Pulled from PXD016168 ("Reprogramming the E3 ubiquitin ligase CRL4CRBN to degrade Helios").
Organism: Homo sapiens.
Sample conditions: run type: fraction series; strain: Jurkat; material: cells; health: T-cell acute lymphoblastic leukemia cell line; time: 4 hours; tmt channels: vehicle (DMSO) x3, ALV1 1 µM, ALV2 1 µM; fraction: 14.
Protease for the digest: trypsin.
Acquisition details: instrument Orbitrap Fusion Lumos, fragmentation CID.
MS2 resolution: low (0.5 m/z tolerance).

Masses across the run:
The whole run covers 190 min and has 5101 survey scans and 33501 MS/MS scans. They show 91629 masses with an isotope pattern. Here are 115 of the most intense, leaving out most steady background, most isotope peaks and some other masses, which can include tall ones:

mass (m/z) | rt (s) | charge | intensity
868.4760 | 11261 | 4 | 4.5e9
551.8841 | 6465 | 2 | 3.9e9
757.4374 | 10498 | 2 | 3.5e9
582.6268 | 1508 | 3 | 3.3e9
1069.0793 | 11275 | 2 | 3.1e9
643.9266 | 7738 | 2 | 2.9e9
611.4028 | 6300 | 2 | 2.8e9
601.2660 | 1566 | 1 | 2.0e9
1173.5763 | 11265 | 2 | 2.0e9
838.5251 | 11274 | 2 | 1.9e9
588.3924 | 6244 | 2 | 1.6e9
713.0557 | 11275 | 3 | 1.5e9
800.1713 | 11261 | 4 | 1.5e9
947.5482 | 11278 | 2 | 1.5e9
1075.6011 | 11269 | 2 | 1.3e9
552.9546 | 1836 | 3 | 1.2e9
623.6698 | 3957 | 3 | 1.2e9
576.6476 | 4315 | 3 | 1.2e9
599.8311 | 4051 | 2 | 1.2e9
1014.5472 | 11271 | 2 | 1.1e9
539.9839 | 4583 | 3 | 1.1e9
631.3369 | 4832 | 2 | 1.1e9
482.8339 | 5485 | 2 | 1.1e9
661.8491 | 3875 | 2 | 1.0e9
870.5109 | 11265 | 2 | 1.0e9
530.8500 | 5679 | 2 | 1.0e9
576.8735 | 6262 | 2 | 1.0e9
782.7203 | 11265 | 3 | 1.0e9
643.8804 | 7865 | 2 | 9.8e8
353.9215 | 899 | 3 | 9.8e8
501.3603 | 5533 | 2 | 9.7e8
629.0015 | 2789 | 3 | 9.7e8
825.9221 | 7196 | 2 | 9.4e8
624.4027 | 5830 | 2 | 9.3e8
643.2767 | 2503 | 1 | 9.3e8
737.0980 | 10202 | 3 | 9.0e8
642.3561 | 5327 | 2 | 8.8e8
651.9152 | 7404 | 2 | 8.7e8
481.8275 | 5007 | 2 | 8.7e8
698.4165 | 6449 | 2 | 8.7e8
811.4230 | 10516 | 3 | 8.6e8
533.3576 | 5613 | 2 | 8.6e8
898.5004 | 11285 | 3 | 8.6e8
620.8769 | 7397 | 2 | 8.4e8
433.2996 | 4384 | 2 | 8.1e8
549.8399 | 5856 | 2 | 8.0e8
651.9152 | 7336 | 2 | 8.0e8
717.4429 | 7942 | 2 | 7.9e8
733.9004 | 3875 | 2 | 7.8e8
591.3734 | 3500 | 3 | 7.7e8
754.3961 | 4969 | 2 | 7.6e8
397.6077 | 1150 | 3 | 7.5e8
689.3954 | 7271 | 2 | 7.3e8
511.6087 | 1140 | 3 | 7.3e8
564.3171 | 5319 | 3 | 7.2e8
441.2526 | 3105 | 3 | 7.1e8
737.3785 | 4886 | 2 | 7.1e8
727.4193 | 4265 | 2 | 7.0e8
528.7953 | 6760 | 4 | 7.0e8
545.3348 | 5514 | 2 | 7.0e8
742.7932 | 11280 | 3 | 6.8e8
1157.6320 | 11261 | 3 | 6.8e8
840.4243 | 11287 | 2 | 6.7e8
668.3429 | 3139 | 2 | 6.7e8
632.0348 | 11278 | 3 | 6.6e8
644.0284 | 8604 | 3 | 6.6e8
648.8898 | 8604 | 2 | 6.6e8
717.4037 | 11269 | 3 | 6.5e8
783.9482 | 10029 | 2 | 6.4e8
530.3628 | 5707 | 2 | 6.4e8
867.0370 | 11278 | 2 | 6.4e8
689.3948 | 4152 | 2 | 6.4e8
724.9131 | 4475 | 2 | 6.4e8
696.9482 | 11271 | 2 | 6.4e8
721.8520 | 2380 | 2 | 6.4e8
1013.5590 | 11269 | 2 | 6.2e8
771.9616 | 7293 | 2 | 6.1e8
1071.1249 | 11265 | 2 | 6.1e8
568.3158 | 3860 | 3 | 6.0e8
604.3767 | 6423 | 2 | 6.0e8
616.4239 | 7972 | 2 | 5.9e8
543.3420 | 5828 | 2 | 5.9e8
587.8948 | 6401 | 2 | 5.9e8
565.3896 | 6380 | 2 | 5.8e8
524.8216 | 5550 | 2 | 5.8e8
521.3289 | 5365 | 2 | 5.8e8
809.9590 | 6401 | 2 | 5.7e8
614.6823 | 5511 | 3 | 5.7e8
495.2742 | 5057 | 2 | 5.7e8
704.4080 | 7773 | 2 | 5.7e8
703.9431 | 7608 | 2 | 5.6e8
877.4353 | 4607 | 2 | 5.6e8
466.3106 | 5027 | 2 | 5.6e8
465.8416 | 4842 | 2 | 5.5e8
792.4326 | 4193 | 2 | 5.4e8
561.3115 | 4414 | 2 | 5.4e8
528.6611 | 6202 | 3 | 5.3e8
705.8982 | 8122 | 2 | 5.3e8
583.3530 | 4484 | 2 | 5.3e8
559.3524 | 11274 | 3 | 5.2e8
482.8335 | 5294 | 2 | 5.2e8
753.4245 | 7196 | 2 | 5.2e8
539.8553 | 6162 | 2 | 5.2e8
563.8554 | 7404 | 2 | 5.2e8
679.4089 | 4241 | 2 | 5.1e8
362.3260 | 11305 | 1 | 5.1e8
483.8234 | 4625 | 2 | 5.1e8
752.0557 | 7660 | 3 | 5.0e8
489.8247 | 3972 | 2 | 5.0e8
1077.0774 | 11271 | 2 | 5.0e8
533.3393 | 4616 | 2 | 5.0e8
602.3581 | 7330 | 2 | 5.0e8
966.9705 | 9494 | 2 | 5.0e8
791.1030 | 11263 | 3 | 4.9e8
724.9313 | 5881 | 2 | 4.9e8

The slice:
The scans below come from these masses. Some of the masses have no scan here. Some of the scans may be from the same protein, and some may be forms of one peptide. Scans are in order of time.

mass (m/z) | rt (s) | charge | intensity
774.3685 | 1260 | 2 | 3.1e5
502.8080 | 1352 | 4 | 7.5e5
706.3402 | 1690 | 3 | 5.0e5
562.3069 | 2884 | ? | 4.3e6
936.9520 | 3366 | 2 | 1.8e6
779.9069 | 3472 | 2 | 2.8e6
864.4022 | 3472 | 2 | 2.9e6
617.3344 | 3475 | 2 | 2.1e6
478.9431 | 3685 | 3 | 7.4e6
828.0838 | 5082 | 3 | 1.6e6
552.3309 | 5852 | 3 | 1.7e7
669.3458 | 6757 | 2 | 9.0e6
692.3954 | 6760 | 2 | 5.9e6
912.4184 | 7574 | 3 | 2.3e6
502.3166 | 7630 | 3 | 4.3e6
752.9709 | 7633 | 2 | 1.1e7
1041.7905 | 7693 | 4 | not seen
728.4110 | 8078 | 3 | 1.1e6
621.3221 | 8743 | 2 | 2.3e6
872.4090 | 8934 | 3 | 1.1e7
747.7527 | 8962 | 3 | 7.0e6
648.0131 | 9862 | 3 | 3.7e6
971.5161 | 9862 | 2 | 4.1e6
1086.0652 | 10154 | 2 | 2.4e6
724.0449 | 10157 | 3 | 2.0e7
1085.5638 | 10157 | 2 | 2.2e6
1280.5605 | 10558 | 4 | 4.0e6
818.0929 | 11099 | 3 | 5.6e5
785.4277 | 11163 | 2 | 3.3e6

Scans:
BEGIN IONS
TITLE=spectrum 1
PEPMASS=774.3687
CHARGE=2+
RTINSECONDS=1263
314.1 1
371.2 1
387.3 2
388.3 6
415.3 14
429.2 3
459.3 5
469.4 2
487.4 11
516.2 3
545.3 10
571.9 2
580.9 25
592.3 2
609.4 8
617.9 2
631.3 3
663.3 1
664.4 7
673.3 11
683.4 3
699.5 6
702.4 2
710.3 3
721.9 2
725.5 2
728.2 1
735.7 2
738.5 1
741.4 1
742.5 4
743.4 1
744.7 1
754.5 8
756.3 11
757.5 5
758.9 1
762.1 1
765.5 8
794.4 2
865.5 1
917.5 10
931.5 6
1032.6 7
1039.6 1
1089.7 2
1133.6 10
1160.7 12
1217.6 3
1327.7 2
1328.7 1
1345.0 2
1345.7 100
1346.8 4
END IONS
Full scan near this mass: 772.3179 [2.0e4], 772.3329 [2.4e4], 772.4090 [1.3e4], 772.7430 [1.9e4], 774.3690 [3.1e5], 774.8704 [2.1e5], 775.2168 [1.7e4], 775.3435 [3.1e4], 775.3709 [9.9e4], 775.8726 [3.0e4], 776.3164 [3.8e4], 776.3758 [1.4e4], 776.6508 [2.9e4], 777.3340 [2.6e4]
Peptide: [TMT6plex]-GQPGNAYDGAGQPS
Conf.: very strong, 99%
Could also be: nothing close
Assigned peaks: 388.3 (y4), 459.3 (y5), 516.2 (y6), 631.3 (y7), 794.4 (y8), 1133.6 (y12), 415.3 (b2), 683.4 (b5), 754.5 (b6), 917.5 (b7), 1032.6 (b8), 1089.7 (b9), 1160.7 (b10), 1217.6 (b11), 1345.7 (b12), 1327.7 (b12-18), 765.5 (precursor-18^2+), 1346.8 (b12 iso1)

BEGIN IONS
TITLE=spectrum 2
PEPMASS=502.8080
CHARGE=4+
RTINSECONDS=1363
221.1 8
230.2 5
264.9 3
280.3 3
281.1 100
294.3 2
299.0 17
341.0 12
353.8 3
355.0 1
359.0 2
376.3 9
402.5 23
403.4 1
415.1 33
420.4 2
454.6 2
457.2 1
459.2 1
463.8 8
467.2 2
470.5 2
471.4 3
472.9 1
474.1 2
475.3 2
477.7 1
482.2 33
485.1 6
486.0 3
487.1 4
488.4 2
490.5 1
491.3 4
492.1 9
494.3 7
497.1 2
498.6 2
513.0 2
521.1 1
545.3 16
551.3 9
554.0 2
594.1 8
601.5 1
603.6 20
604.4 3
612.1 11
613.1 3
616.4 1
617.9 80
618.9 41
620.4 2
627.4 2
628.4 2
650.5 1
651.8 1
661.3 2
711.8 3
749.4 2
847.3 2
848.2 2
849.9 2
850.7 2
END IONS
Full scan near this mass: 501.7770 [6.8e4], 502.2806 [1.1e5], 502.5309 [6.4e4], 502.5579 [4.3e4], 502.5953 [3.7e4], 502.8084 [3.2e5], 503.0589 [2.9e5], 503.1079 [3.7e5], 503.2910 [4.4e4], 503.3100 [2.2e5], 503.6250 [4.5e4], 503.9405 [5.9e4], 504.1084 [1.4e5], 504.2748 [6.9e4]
Peptide: [TMT6plex]-K[TMT6plex]TDVK[TMT6plex]EEDK[TMT6plex]
Conf.: very strong, 99%
Could also be: nothing close
Assigned peaks: 376.3 (y1), 491.3 (y2), 603.6 (y6^2+), 294.3 (b1^2+), 402.5 (b3^2+)

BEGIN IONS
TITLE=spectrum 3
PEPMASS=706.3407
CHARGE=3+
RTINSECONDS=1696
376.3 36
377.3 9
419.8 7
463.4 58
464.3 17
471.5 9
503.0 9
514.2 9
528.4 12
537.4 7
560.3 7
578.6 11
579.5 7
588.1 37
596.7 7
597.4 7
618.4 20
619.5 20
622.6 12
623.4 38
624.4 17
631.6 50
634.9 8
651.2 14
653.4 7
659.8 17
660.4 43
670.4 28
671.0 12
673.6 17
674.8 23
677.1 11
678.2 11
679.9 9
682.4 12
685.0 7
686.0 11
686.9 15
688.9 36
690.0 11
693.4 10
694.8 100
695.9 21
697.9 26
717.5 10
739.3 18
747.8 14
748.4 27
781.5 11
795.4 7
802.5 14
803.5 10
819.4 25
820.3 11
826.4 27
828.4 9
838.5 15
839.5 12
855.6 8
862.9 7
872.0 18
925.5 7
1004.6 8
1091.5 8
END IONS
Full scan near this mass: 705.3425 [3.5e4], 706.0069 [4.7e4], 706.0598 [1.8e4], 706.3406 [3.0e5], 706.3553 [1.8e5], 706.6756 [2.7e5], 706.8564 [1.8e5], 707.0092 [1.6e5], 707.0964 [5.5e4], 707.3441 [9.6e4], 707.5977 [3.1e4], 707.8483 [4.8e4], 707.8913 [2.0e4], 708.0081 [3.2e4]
Peptide: [TMT6plex]-DGSALEDSSTSGASC[Carbamidomethyl]SK[TMT6plex]
Conf.: very strong, 99%
Could also be: nothing close
Assigned peaks: 376.3 (y1), 463.4 (y2), 623.4 (y3), 781.5 (y5), 838.5 (y6), 419.8 (y6^2+), 925.5 (y7), 560.3 (b4), 673.6 (b5), 802.5 (b6), 1004.6 (b8), 503.0 (b8^2+), 1091.5 (b9), 596.7 (b10^2+), 747.8 (b14^2+), 693.4 (y4-17), 537.4 (b9-18^2+), 588.1 (b10-18^2+), 631.6 (b11-18^2+), 377.3 (y1 iso1), 464.3 (y2 iso1), 624.4 (y3 iso1)

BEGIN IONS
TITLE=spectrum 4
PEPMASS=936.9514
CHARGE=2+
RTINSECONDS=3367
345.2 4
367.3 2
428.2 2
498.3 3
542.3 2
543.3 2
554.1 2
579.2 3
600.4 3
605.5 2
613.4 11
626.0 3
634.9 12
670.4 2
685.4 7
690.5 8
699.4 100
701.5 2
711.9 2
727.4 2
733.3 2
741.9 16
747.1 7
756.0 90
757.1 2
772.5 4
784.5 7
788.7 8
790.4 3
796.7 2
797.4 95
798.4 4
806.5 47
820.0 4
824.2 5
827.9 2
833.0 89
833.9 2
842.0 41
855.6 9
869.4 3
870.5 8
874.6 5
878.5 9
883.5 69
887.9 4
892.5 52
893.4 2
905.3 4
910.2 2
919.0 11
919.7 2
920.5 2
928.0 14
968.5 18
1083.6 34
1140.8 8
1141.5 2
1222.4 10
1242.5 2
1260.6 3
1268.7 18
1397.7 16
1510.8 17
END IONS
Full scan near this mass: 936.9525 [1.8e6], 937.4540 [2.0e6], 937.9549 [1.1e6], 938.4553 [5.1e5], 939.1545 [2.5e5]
Peptide: [TMT6plex]-HMDGGQIDGQEITATA
Conf.: very strong, 99%
Could also be: nothing close
Assigned peaks: 605.5 (y6), 733.3 (y7), 790.4 (y8), 1260.6 (y13), 367.3 (b1), 498.3 (b2), 613.4 (b3), 670.4 (b4), 727.4 (b5), 855.6 (b6), 968.5 (b7), 1083.6 (b8), 542.3 (b8^2+), 1268.7 (b10), 634.9 (b10^2+), 1397.7 (b11), 1510.8 (b12), 756.0 (b12^2+), 806.5 (b13^2+), 842.0 (b14^2+), 892.5 (b15^2+), 345.2 (y4-18), 772.5 (y8-18), 699.4 (a5 or b11^2+), 928.0 (precursor-18^2+)

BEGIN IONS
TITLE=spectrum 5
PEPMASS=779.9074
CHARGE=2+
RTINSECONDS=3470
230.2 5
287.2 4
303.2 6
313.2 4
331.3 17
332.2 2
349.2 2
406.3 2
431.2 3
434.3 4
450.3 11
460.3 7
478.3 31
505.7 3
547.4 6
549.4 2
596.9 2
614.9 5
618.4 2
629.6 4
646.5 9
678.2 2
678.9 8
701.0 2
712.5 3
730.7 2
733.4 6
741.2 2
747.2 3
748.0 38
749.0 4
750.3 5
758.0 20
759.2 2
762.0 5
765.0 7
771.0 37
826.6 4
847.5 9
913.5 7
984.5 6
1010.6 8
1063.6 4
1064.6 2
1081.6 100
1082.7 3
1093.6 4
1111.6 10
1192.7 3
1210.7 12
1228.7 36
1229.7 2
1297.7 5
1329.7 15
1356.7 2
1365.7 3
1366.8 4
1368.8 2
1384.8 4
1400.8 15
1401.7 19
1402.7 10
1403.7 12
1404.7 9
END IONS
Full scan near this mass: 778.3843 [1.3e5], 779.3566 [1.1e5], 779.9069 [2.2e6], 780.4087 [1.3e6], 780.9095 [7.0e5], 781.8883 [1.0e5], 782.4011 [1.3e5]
Peptide: [TMT6plex]-TFPASNYTVSSR
Conf.: very strong, 99%
Could also be: nothing close
Assigned peaks: 349.2 (y3), 549.4 (y5), 712.5 (y6), 826.6 (y7), 913.5 (y8), 984.5 (y9), 1081.6 (y10), 1228.7 (y11), 614.9 (y11^2+), 331.3 (b1), 478.3 (b2), 646.5 (b4), 733.4 (b5), 847.5 (b6), 1010.6 (b7), 1111.6 (b8), 1210.7 (b9), 1297.7 (b10), 1384.8 (b11), 431.2 (y4-17), 1063.6 (y10-18), 460.3 (b2-18), 1093.6 (b8-18), 1192.7 (b9-18), 1366.8 (b11-18), 303.2 (a1), 450.3 (a2), 547.4 (a3), 618.4 (a4), 771.0 (precursor-18^2+), 1082.7 (y10 iso1), 1229.7 (y11 iso1)

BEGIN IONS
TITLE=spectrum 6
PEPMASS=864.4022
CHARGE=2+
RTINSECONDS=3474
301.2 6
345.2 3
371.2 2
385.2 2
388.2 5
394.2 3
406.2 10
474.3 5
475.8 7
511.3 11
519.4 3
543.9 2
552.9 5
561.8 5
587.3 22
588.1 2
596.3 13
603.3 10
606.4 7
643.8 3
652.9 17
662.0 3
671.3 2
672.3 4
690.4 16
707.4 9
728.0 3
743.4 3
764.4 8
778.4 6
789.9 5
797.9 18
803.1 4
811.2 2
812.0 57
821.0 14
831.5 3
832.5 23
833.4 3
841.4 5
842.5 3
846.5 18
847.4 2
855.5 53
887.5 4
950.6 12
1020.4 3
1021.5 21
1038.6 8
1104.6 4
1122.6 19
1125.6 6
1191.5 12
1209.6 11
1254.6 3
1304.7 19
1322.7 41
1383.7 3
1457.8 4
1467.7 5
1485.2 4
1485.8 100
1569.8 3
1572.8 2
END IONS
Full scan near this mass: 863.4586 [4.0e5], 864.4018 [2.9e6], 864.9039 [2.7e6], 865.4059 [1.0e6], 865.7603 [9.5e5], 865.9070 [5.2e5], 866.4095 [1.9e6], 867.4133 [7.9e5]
Peptide: [TMT6plex]-DEESPYATSLYHS
Conf.: very strong, 99%
Could also be: nothing close
Assigned peaks: 406.2 (y3), 519.4 (y4), 606.4 (y5), 707.4 (y6), 778.4 (y7), 1038.6 (y9), 1125.6 (y10), 1254.6 (y11), 1383.7 (y12), 345.2 (b1), 474.3 (b2), 603.3 (b3), 690.4 (b4), 950.6 (b6), 1021.5 (b7), 1122.6 (b8), 1209.6 (b9), 1322.7 (b10), 1485.8 (b11), 812.0 (b12^2+), 388.2 (y3-18), 672.3 (b4-18), 1104.6 (b8-18), 1191.5 (b9-18), 1304.7 (b10-18), 1467.7 (b11-18), 1457.8 (a11), 855.5 (precursor-18^2+)

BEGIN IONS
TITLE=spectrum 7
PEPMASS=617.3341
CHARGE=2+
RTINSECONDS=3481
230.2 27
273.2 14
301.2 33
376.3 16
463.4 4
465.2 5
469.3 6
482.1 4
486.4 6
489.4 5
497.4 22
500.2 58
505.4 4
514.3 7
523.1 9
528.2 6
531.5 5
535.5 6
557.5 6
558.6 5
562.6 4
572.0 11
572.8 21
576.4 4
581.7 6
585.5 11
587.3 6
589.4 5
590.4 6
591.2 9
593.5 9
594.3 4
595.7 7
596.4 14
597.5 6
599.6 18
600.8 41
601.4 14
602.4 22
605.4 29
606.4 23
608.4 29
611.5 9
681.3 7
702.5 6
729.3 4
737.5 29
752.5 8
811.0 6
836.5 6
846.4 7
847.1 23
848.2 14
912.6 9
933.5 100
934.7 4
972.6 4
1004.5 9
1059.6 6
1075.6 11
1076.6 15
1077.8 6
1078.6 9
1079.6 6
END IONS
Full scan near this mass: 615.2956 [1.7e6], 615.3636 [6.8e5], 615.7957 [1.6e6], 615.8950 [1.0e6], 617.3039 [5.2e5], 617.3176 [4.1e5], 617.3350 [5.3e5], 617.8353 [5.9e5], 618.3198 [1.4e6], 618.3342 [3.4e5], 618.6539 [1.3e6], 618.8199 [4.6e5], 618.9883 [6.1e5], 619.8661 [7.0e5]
Peptide: [TMT6plex]-APVPSAC[Carbamidomethyl]FR
Conf.: very strong, 99%
Could also be: nothing close
Assigned peaks: 482.1 (y3), 737.5 (y6), 836.5 (y7), 933.5 (y8), 301.2 (b1), 497.4 (b3), 681.3 (b5), 752.5 (b6), 912.6 (b7), 1059.6 (b8), 465.2 (y3-17), 576.4 (b4-18), 273.2 (a1), 469.3 (a3), 608.4 (precursor-18^2+), 934.7 (y8 iso1)

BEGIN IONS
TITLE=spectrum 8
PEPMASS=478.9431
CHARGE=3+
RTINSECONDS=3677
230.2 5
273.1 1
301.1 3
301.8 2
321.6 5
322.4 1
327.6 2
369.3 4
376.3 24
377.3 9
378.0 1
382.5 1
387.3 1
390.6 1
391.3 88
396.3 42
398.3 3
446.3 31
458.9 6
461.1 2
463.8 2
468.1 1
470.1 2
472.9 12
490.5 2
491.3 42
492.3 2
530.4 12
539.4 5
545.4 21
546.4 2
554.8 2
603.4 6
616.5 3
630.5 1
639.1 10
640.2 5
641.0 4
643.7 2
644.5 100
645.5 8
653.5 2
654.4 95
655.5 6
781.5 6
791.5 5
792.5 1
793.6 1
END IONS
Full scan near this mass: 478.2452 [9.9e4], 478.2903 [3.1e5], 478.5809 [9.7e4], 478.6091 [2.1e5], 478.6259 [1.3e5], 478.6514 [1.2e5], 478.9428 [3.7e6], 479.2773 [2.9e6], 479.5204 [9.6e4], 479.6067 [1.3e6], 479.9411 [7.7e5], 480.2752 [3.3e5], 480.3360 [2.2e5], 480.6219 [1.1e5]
Peptide: [TMT6plex]-PAFVHYDK[TMT6plex]
Conf.: very strong, 99%
Could also be: nothing close
Assigned peaks: 376.3 (y1), 491.3 (y2), 654.4 (y3), 791.5 (y4), 396.3 (y4^2+), 398.3 (b2), 545.4 (b3), 644.5 (b4), 781.5 (b5), 391.3 (b5^2+), 530.4 (b7^2+), 377.3 (y1 iso1), 492.3 (y2 iso1), 546.4 (b3 iso1), 645.5 (b4 iso1), 655.5 (y3 iso1), 792.5 (y4 iso1)

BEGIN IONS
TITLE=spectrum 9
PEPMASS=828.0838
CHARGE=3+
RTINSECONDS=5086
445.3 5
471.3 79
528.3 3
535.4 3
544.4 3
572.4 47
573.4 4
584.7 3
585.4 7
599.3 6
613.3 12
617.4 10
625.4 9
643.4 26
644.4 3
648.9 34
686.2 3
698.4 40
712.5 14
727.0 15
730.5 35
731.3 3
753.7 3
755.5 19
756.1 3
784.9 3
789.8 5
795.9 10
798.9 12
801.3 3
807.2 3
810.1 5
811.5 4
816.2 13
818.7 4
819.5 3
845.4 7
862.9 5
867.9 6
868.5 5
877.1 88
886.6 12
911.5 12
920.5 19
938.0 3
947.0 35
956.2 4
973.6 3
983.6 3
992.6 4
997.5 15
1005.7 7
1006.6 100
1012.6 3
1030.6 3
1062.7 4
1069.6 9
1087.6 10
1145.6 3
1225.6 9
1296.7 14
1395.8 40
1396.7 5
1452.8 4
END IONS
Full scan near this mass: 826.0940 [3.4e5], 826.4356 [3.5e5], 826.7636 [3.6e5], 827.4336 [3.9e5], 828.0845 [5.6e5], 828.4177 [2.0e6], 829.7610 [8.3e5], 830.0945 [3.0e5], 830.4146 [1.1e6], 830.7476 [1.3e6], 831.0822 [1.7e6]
Peptide: [TMT6plex]-LNQPYC[Carbamidomethyl]GYAVGGSGVSATPAQR
Conf.: very strong, 99%
Could also be: nothing close
Assigned peaks: 471.3 (y4), 572.4 (y5), 643.4 (y6), 730.5 (y7), 886.6 (y9), 973.6 (y10), 1030.6 (y11), 1087.6 (y12), 544.4 (y12^2+), 585.4 (b3), 845.4 (b5), 1005.7 (b6), 1062.7 (b7), 1225.6 (b8), 613.3 (b8^2+), 1296.7 (b9), 648.9 (b9^2+), 1395.8 (b10), 698.4 (b10^2+), 1452.8 (b11), 727.0 (b11^2+), 755.5 (b12^2+), 798.9 (b13^2+), 877.1 (b15^2+), 920.5 (b16^2+), 956.2 (b17^2+), 1006.6 (b18^2+), 625.4 (y6-18), 712.5 (y7-18), 811.5 (y8-18), 1012.6 (y11-18), 1069.6 (y12-18), 535.4 (y12-18^2+), 911.5 (b16-18^2+), 947.0 (b17-18^2+), 997.5 (b18-18^2+), 1145.6 (b21-18^2+), 573.4 (y5 iso1), 644.4 (y6 iso1), 731.3 (y7 iso1), 1396.7 (b10 iso1)

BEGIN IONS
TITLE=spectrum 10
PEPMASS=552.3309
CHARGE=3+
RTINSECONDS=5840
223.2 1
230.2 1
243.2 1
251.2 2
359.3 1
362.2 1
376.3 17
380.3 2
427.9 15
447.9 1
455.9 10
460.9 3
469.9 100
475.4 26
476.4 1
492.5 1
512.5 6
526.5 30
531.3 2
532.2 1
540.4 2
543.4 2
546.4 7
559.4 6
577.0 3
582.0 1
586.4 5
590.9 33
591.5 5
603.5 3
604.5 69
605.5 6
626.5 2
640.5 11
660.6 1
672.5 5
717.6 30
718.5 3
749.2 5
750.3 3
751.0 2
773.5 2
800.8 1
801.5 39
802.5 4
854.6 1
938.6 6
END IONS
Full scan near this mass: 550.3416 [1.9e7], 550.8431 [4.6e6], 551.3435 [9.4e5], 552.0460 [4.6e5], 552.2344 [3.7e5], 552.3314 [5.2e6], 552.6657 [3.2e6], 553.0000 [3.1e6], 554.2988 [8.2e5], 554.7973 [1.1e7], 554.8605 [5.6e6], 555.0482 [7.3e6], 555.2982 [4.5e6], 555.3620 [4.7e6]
Peptide: [TMT6plex]-SLELEHIEVK[TMT6plex]
Conf.: very strong, 99%
Could also be: nothing close
Assigned peaks: 376.3 (y1), 475.4 (y2), 604.5 (y3), 717.6 (y4), 854.6 (y5), 427.9 (y5^2+), 559.4 (b3), 672.5 (b4), 801.5 (b5), 938.6 (b6), 469.9 (b6^2+), 526.5 (b7^2+), 590.9 (b8^2+), 640.5 (b9^2+), 586.4 (y3-18), 460.9 (b6-18^2+), 546.4 (precursor-18^3+), 476.4 (y2 iso1), 605.5 (y3 iso1), 718.5 (y4 iso1), 802.5 (b5 iso1)

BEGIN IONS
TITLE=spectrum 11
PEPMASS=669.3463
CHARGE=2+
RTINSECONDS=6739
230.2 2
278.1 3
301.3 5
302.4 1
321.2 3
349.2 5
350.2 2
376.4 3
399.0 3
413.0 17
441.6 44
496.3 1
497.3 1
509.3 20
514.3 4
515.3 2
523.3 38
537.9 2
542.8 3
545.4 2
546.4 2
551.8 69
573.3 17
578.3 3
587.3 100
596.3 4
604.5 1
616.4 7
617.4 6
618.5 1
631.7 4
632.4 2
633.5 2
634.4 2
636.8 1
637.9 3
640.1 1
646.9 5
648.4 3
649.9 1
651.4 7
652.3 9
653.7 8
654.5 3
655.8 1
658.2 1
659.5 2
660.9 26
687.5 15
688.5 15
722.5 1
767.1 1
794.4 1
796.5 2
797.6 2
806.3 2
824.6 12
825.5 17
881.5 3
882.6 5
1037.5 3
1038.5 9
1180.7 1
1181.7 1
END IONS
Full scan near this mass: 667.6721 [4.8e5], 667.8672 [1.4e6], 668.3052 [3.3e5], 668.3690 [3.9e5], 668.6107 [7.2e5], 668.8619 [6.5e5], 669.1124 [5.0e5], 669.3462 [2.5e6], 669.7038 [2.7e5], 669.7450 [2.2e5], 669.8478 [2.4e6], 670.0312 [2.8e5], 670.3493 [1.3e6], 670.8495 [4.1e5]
Peptide: [TMT6plex]-APFAAHGYGAF
Conf.: very strong, 99%
Could also be: nothing close
Assigned peaks: 514.3 (y5), 651.4 (y6), 1037.5 (y10), 301.3 (b1), 616.4 (b4), 687.5 (b5), 824.6 (b6), 413.0 (b6^2+), 881.5 (b7), 441.6 (b7^2+), 551.8 (b9^2+)

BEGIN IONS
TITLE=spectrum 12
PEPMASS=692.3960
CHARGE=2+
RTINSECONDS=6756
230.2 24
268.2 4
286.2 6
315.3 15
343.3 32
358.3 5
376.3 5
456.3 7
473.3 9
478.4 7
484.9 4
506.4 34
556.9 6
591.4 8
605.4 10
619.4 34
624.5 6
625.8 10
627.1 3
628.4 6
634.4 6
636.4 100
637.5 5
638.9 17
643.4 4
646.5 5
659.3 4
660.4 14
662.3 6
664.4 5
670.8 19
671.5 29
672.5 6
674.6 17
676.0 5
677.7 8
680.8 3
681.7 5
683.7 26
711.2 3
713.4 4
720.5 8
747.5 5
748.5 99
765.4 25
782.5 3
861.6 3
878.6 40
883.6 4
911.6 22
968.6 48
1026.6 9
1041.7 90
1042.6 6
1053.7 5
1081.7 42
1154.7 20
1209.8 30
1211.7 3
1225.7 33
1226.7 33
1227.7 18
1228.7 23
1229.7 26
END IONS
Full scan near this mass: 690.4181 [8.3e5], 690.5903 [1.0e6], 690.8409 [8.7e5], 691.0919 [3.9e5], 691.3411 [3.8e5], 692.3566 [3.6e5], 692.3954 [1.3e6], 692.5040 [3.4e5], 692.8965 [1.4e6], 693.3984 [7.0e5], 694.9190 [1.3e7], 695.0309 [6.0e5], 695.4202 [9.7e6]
Peptide: [TMT6plex]-LYIEYGIQR
Conf.: very strong, 99%
Could also be: nothing close
Assigned peaks: 473.3 (y4), 636.4 (y5), 765.4 (y6), 878.6 (y7), 1041.7 (y8), 343.3 (b1), 506.4 (b2), 619.4 (b3), 748.5 (b4), 911.6 (b5), 968.6 (b6), 1081.7 (b7), 1209.8 (b8), 286.2 (y2-17), 456.3 (y4-17), 747.5 (y6-18), 315.3 (a1), 478.4 (a2), 591.4 (a3), 720.5 (a4), 883.6 (a5), 1053.7 (a7), 683.7 (precursor-18^2+), 637.5 (y5 iso1), 1042.6 (y8 iso1)

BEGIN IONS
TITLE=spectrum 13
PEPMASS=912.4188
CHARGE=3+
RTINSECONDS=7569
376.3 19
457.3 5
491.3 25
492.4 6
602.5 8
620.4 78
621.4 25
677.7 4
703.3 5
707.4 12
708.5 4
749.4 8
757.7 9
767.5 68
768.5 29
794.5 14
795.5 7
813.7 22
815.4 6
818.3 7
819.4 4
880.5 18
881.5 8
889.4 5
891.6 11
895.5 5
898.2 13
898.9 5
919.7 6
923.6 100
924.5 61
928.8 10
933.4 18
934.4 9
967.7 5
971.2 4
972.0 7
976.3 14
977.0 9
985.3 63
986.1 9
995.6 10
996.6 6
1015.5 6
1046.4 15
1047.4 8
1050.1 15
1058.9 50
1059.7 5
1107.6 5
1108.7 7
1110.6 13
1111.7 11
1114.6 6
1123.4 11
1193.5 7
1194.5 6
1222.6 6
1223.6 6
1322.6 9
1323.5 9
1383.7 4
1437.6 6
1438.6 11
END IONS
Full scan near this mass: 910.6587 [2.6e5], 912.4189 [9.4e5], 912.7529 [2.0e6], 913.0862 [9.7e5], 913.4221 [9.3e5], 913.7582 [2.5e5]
Peptide: [TMT6plex]-INYSSEPSDC[Carbamidomethyl]NEDDLFEDK[TMT6plex]
Conf.: very strong, 99%
Could also be: nothing close
Assigned peaks: 376.3 (y1), 491.3 (y2), 767.5 (y4), 880.5 (y5), 995.6 (y6), 1110.6 (y7), 757.7 (y10^2+), 457.3 (b2), 707.4 (b4), 794.5 (b5), 923.6 (b6), 1107.6 (b8), 813.7 (b12^2+), 928.8 (b14^2+), 985.3 (b15^2+), 1123.4 (b17^2+), 895.5 (a6), 620.4 (y3 or b3), 1058.9 (y16^2+ or b16^2+), 492.4 (y2 iso1), 708.5 (b4 iso1), 768.5 (y4 iso1), 795.5 (b5 iso1), 881.5 (y5 iso1), 924.5 (b6 iso1), 996.6 (y6 iso1), 1111.7 (y7 iso1)

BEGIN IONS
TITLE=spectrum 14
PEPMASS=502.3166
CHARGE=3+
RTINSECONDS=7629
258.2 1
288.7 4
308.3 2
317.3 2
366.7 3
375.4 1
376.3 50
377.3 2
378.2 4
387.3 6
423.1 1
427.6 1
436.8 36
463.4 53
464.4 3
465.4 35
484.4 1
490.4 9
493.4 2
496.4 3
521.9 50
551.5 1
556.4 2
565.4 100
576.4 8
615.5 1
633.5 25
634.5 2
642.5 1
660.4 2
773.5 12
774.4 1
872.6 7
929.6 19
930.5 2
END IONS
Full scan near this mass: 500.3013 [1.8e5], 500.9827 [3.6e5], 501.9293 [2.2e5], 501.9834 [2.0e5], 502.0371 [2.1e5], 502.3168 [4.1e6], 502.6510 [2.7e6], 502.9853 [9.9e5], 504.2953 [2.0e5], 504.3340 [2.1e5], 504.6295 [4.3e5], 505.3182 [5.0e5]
Peptide: [TMT6plex]-SEITLVGISK[TMT6plex]
Conf.: very strong, 99%
Could also be: nothing close
Assigned peaks: 376.3 (y1), 463.4 (y2), 576.4 (y3), 288.7 (y3^2+), 633.5 (y4), 366.7 (y5^2+), 317.3 (b1), 660.4 (b4), 773.5 (b5), 387.3 (b5^2+), 872.6 (b6), 436.8 (b6^2+), 929.6 (b7), 465.4 (b7^2+), 521.9 (b8^2+), 565.4 (b9^2+), 378.2 (b5-18^2+), 496.4 (precursor-18^3+), 377.3 (y1 iso1), 464.4 (y2 iso1), 634.5 (y4 iso1), 774.4 (b5 iso1), 930.5 (b7 iso1)

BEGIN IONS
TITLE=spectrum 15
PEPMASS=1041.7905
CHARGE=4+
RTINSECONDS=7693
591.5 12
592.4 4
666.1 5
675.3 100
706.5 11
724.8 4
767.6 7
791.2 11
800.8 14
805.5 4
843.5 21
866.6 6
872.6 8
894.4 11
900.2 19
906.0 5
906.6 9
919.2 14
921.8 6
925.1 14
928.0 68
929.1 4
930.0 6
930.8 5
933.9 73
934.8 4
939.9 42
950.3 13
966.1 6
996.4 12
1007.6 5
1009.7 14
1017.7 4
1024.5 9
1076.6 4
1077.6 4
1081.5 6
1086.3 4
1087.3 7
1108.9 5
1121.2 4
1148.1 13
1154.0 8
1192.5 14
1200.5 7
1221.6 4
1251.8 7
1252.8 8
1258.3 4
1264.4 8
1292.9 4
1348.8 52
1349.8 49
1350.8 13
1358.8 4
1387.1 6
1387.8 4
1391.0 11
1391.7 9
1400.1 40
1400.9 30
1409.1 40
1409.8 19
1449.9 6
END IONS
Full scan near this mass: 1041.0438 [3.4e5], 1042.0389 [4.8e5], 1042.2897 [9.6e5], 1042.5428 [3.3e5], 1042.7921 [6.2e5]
Peptide: [TMT6plex]-DTISEVSDFK[TMT6plex]PQNHNEVQSTTPPFTTVDSQK[TMT6plex]
Conf.: strong, 90%
Could also be: nothing close
Assigned peaks: 591.5 (y3), 706.5 (y4), 805.5 (y5), 906.6 (y6), 1007.6 (y7), 1251.8 (y9), 1348.8 (y10), 675.3 (y10^2+), 1449.9 (y11), 1292.9 (y21^2+), 1076.6 (b8), 791.2 (b10^2+), 1086.3 (b15^2+), 800.8 (b17^3+), 1264.4 (b18^2+), 843.5 (b18^3+), 1409.1 (b21^2+), 939.9 (b21^3+), 1400.1 (b21-18^2+ or b21-17^2+), 592.4 (y3 iso1), 1349.8 (y10 iso1)

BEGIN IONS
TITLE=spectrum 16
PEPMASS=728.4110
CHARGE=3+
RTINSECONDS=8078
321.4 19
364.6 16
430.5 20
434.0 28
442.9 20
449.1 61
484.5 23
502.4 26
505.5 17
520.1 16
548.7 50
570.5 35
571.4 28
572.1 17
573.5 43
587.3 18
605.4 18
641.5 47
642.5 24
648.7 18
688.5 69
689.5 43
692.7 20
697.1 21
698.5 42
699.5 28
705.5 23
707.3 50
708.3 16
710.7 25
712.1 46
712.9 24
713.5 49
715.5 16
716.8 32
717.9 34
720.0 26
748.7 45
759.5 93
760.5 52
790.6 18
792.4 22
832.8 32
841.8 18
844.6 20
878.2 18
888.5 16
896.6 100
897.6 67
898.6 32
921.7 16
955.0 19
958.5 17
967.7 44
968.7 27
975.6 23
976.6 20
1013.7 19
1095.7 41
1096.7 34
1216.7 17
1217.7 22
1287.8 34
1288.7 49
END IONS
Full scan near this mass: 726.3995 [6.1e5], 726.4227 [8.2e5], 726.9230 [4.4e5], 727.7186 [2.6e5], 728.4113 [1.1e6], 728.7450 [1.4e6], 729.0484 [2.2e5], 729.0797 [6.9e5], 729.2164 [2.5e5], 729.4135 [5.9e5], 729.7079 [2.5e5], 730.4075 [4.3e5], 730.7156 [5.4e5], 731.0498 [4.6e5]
Peptide: [TMT6plex]-INIASC[Carbamidomethyl]SLGAAHASVILTR
Conf.: very strong, 99%
Could also be: nothing close
Assigned peaks: 502.4 (y4), 688.5 (y6), 759.5 (y7), 896.6 (y8), 449.1 (y8^2+), 967.7 (y9), 484.5 (y9^2+), 520.1 (y10^2+), 1095.7 (y11), 548.7 (y11^2+), 648.7 (y13^2+), 570.5 (b3), 641.5 (b4), 888.5 (b6), 975.6 (b7), 573.5 (b9^2+), 1216.7 (b10), 1287.8 (b11), 712.9 (b12^2+), 748.7 (b13^2+), 841.8 (b15^2+), 958.5 (b7-17), 642.5 (b4 iso1), 760.5 (y7 iso1), 897.6 (y8 iso1), 968.7 (y9 iso1), 1096.7 (y11 iso1)

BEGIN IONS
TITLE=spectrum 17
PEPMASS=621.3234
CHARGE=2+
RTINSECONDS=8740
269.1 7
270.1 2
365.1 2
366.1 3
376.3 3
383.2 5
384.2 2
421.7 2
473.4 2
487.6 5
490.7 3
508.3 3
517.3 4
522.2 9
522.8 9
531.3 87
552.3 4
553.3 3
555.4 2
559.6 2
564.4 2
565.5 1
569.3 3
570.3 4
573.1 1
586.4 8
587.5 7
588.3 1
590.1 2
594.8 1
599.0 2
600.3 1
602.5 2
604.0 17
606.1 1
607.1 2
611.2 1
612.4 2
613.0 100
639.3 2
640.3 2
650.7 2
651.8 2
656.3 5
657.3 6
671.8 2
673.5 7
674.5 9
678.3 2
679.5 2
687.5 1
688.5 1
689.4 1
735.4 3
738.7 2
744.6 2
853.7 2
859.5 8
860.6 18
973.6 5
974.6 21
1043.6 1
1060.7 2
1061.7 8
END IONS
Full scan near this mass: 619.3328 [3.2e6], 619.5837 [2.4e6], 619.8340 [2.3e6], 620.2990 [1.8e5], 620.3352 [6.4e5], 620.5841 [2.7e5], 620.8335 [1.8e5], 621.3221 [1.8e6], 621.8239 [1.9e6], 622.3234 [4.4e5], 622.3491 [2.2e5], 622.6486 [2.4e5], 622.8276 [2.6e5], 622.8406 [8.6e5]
Peptide: [TMT6plex]-VGSLSWNSY
Conf.: very strong, 99%
Could also be: nothing close
Assigned peaks: 269.1 (y2), 383.2 (y3), 569.3 (y4), 656.3 (y5), 586.4 (b4), 673.5 (b5), 859.5 (b6), 973.6 (b7), 365.1 (y3-18), 366.1 (y3-17), 552.3 (y4-17)

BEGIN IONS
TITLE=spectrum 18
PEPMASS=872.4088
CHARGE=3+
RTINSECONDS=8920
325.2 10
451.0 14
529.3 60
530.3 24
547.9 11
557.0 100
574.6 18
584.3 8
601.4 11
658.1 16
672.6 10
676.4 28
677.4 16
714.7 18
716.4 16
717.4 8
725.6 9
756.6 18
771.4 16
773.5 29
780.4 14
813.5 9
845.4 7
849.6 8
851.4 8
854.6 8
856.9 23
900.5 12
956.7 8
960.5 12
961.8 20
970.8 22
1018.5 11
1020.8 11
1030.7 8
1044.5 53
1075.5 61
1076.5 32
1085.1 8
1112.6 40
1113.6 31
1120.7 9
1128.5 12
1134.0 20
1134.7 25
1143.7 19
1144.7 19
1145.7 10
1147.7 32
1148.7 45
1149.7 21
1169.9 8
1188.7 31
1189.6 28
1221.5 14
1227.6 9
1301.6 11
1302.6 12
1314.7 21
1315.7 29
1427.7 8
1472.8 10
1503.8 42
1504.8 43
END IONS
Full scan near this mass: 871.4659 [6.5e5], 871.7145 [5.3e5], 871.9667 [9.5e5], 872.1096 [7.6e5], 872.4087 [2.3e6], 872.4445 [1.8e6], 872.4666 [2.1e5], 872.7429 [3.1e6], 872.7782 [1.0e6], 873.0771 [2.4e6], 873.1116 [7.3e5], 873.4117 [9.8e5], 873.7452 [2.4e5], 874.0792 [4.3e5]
Peptide: [TMT6plex]-EELDEDDIISDPDSHFPAWR
Conf.: very strong, 99%
Could also be: nothing close
Assigned peaks: 529.3 (y4), 676.4 (y5), 813.5 (y6), 900.5 (y7), 451.0 (y7^2+), 1112.6 (y9), 557.0 (y9^2+), 1227.6 (y10), 1314.7 (y11), 658.1 (y11^2+), 1427.7 (y12), 714.7 (y12^2+), 672.6 (y17^3+), 601.4 (b3), 716.4 (b4), 845.4 (b5), 960.5 (b6), 1075.5 (b7), 1188.7 (b8), 1301.6 (b9), 1503.8 (b11), 970.8 (b15^2+), 1221.5 (b19^2+), 849.6 (b13-18^2+), 530.3 (y4 iso1), 677.4 (y5 iso1), 717.4 (b4 iso1), 1076.5 (b7 iso1), 1113.6 (y9 iso1), 1189.6 (b8 iso1), 1504.8 (b11 iso1)

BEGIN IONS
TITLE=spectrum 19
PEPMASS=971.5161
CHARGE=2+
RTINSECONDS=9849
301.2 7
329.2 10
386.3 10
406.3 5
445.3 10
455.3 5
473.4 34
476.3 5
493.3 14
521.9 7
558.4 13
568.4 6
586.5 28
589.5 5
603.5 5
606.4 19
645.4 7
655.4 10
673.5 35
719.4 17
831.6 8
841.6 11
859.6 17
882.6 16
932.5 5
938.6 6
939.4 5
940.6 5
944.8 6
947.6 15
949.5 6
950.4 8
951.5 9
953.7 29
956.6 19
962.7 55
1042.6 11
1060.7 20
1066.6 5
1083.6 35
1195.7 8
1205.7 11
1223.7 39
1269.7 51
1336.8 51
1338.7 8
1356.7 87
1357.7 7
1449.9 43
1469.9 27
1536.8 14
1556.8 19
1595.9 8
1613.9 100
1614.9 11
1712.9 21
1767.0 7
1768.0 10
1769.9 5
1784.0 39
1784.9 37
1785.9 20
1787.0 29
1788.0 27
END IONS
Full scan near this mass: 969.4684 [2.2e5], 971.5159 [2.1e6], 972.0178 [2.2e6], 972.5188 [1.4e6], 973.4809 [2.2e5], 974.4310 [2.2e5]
Against scan 17, this peptide measures about 700.39 Da heavier. Shared peaks include that scan's b4, b5 and b6. Moved by the same mass: scan 17's y3 to 1083.6 (y10 here), y4 to 1269.7 (y11 here), y5 to 1356.7 (y12 here).
Peptide: [TMT6plex]-VGSLSWNSYILSSGSR
Conf.: very strong, 99%
Could also be: nothing close
Assigned peaks: 406.3 (y4), 493.3 (y5), 606.4 (y6), 719.4 (y7), 882.6 (y8), 1083.6 (y10), 1269.7 (y11), 1356.7 (y12), 1469.9 (y13), 1556.8 (y14), 1613.9 (y15), 329.2 (b1), 386.3 (b2), 473.4 (b3), 586.5 (b4), 673.5 (b5), 859.6 (b6), 1060.7 (b8), 1223.7 (b9), 1336.8 (b10), 1449.9 (b11), 1536.8 (b12), 1768.0 (b15), 589.5 (y6-17), 951.5 (y9-18), 1066.6 (y10-17), 1338.7 (y12-18), 1595.9 (y15-18), 455.3 (b3-18), 568.4 (b4-18), 655.4 (b5-18), 841.6 (b6-18), 956.6 (b7-17), 1042.6 (b8-18), 1205.7 (b9-18), 445.3 (a3), 558.4 (a4), 645.4 (a5), 831.6 (a6), 1195.7 (a9), 962.7 (precursor-18^2+), 1357.7 (y12 iso1), 1614.9 (y15 iso1)

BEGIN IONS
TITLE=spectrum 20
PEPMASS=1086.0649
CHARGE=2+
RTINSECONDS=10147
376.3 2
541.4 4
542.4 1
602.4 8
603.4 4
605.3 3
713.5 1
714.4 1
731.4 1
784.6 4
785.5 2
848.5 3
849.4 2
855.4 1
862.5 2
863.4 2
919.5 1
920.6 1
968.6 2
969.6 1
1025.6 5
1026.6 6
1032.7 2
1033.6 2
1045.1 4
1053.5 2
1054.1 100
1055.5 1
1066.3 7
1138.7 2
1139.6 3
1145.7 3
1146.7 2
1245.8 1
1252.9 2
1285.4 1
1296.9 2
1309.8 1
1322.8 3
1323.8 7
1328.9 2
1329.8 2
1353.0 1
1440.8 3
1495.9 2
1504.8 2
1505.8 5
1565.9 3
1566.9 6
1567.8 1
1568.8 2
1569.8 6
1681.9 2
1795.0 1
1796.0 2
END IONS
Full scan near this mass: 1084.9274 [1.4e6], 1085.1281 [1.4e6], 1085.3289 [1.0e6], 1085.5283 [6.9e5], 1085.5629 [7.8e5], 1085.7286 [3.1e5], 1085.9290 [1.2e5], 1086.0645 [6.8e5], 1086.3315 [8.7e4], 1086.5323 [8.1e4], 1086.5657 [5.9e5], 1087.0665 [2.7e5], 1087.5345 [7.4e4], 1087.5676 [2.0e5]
Peptide: [TMT6plex]-M[Oxidation]IDAGDALIYMEPEK[TMT6plex] with an M+1 precursor
Conf.: strong, 90%
Could also be: nothing close
Assigned peaks: 376.3 (y1), 602.4 (y3), 731.4 (y4), 862.5 (y5), 1025.6 (y6), 1138.7 (y7), 1322.8 (y9), 1565.9 (y12), 605.3 (b3), 848.5 (b6), 919.5 (b7), 1145.7 (b9), 1568.8 (b12), 603.4 (y3 iso1), 849.4 (b6 iso1), 863.4 (y5 iso1), 1146.7 (b9 iso1)

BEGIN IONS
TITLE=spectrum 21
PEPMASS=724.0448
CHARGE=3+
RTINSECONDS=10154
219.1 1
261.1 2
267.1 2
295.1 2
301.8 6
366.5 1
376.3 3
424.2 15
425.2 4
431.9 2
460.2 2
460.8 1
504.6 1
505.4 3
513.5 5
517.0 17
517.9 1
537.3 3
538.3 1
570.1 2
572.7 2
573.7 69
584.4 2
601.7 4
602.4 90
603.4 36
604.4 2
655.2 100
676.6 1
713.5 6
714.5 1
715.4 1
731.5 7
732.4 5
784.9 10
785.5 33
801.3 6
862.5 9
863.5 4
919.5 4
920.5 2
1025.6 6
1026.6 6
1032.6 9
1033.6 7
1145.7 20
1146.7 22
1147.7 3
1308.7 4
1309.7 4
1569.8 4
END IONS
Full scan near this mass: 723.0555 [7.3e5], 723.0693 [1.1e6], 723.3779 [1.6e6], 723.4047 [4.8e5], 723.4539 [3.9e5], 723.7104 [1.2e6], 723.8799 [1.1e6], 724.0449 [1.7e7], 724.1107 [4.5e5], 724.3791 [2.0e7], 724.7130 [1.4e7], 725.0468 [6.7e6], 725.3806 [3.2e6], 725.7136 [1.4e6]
Peptide: [TMT6plex]-M[Oxidation]IDAGDALIYMEPEK[TMT6plex]
Conf.: very strong, 99%
Could also be: nothing close
Assigned peaks: 376.3 (y1), 505.4 (y2), 602.4 (y3), 301.8 (y3^2+), 731.5 (y4), 862.5 (y5), 1025.6 (y6), 513.5 (y6^2+), 570.1 (y7^2+), 919.5 (b7), 1032.6 (b8), 517.0 (b8^2+), 1145.7 (b9), 573.7 (b9^2+), 1308.7 (b10), 655.2 (b10^2+), 784.9 (b12^2+), 713.5 (y4-18), 603.4 (y3 iso1), 714.5 (y4-18 iso1), 863.5 (y5 iso1), 920.5 (b7 iso1), 1033.6 (b8 iso1)

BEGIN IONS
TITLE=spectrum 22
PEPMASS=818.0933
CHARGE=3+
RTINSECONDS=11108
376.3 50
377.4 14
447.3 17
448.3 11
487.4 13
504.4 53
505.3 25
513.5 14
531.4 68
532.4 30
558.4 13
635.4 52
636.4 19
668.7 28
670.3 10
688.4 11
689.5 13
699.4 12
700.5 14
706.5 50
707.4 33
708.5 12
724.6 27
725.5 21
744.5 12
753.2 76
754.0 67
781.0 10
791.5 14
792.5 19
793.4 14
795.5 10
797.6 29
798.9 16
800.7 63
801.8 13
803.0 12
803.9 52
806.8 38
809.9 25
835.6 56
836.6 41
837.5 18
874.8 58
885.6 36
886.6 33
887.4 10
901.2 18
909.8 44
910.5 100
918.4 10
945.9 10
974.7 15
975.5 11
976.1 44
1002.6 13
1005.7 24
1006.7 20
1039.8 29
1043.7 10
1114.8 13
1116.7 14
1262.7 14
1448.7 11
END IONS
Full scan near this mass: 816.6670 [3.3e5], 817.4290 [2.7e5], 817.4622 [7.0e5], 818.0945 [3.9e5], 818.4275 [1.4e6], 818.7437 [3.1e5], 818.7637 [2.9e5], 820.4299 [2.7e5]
Peptide: [TMT6plex]-TSLPAWSAAM[Oxidation]DAGLEAMQK[TMT6plex]
Conf.: very strong, 99%
Could also be: nothing close
Assigned peaks: 376.3 (y1), 504.4 (y2), 635.4 (y3), 706.5 (y4), 835.6 (y5), 1005.7 (y7), 670.3 (y10^2+), 531.4 (b3), 699.4 (b5), 885.6 (b6), 1043.7 (b8), 1114.8 (b9), 724.6 (b12^2+), 753.2 (b13^2+), 909.8 (b16^2+), 487.4 (y2-17), 688.4 (y4-18), 800.7 (b14-18^2+), 377.4 (y1 iso1), 532.4 (b3 iso1), 636.4 (y3 iso1)

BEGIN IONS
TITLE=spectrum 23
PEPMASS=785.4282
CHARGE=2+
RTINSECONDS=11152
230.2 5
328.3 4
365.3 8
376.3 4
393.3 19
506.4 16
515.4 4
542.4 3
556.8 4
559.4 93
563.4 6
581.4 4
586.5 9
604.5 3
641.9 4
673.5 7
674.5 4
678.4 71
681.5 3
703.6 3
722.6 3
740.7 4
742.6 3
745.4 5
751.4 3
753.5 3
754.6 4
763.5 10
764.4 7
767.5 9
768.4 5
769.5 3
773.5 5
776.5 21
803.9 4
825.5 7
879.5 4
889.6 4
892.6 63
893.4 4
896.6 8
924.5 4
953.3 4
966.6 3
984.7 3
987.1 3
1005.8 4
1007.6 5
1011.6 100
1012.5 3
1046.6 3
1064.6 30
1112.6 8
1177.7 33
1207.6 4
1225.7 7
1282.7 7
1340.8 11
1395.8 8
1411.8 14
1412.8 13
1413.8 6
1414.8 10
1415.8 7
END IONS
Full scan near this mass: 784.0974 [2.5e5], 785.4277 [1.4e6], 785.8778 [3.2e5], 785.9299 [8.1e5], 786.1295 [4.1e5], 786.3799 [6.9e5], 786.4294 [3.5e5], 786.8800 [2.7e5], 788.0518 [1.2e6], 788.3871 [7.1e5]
Peptide: [TMT6plex]-YLGDFADTLGLR
Conf.: very strong, 99%
Could also be: nothing close
Assigned peaks: 559.4 (y5), 892.6 (y8), 1007.6 (y9), 1064.6 (y10), 1177.7 (y11), 393.3 (b1), 506.4 (b2), 563.4 (b3), 678.4 (b4), 825.5 (b5), 896.6 (b6), 1011.6 (b7), 1112.6 (b8), 1225.7 (b9), 1282.7 (b10), 1395.8 (b11), 328.3 (y3-17), 542.4 (y5-17), 1046.6 (y10-18), 1207.6 (b9-18), 365.3 (a1), 776.5 (precursor-18^2+), 893.4 (y8 iso1), 1012.5 (b7 iso1)

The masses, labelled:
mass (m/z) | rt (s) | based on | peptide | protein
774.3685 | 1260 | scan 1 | [TMT6plex]-GQPGNAYDGAGQPS | RBM14
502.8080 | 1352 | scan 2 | [TMT6plex]-K[TMT6plex]TDVK[TMT6plex]EEDK[TMT6plex] | HDAC2
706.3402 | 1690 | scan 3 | [TMT6plex]-DGSALEDSSTSGASC[Carbamidomethyl]SK[TMT6plex] | FANCM
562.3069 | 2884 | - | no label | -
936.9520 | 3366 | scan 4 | [TMT6plex]-HMDGGQIDGQEITATA | RNPS1
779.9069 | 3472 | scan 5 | [TMT6plex]-TFPASNYTVSSR | LATS1
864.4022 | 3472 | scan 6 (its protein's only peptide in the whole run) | [TMT6plex]-DEESPYATSLYHS | LYSMD2 (rests on one peptide)
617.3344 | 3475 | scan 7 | [TMT6plex]-APVPSAC[Carbamidomethyl]FR | VPS54
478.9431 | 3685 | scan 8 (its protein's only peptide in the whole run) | [TMT6plex]-PAFVHYDK[TMT6plex] | PELP1 (rests on one peptide)
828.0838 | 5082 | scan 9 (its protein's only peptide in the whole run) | [TMT6plex]-LNQPYC[Carbamidomethyl]GYAVGGSGVSATPAQR | NLRX1 (rests on one peptide)
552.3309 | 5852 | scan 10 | [TMT6plex]-SLELEHIEVK[TMT6plex] | LARS1
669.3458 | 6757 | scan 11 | [TMT6plex]-APFAAHGYGAF | PSMB2
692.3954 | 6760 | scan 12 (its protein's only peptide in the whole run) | [TMT6plex]-LYIEYGIQR | IL1RAP (rests on one peptide)
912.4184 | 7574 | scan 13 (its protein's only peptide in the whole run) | [TMT6plex]-INYSSEPSDC[Carbamidomethyl]NEDDLFEDK[TMT6plex] | FANCB (rests on one peptide)
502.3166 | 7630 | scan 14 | [TMT6plex]-SEITLVGISK[TMT6plex] | RPAP2
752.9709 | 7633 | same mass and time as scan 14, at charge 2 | [TMT6plex]-SEITLVGISK[TMT6plex] | RPAP2
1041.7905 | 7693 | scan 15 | [TMT6plex]-DTISEVSDFK[TMT6plex]PQNHNEVQSTTPPFTTVDSQK[TMT6plex] | FANCM
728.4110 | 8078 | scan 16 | [TMT6plex]-INIASC[Carbamidomethyl]SLGAAHASVILTR | ACAD8
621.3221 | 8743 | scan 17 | [TMT6plex]-VGSLSWNSY | CDC20
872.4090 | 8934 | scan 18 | [TMT6plex]-EELDEDDIISDPDSHFPAWR | RPAP2
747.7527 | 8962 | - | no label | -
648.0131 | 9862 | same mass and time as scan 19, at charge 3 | [TMT6plex]-VGSLSWNSYILSSGSR | CDC20
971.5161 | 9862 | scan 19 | [TMT6plex]-VGSLSWNSYILSSGSR | CDC20
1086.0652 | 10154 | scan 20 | [TMT6plex]-M[Oxidation]IDAGDALIYMEPEK[TMT6plex] with an M+1 precursor | LARS1
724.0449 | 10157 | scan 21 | [TMT6plex]-M[Oxidation]IDAGDALIYMEPEK[TMT6plex] | LARS1
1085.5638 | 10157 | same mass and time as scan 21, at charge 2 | [TMT6plex]-M[Oxidation]IDAGDALIYMEPEK[TMT6plex] | LARS1
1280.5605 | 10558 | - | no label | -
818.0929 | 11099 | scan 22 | [TMT6plex]-TSLPAWSAAM[Oxidation]DAGLEAMQK[TMT6plex] | TKFC
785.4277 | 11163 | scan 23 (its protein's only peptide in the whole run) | [TMT6plex]-YLGDFADTLGLR | FOXRED2 (rests on one peptide)

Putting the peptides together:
- Scans 3 and 15: 2 peptides of Fanconi anemia group M protein (FANCM, Q8IYD8). These scans cover residues 1740-1770 and 1781-1797 of its 2048 residues.
- Scans 10, 20 and 21: 2 peptides of Leucine--tRNA ligase, cytoplasmic (LARS1, Q9P2J5). These scans cover residues 498-512 and 1030-1039 of its 1176 residues.
- Scans 14 and 18: 2 peptides of Putative RNA polymerase II subunit B1 CTD phosphatase RPAP2 (RPAP2, Q8IXW5). These scans cover residues 322-331 and 405-424 of its 612 residues.
- Scans 17 and 19: 2 peptides of Cell division cycle protein 20 homolog (CDC20, Q12834). These scans cover residues 271-286 of its 499 residues.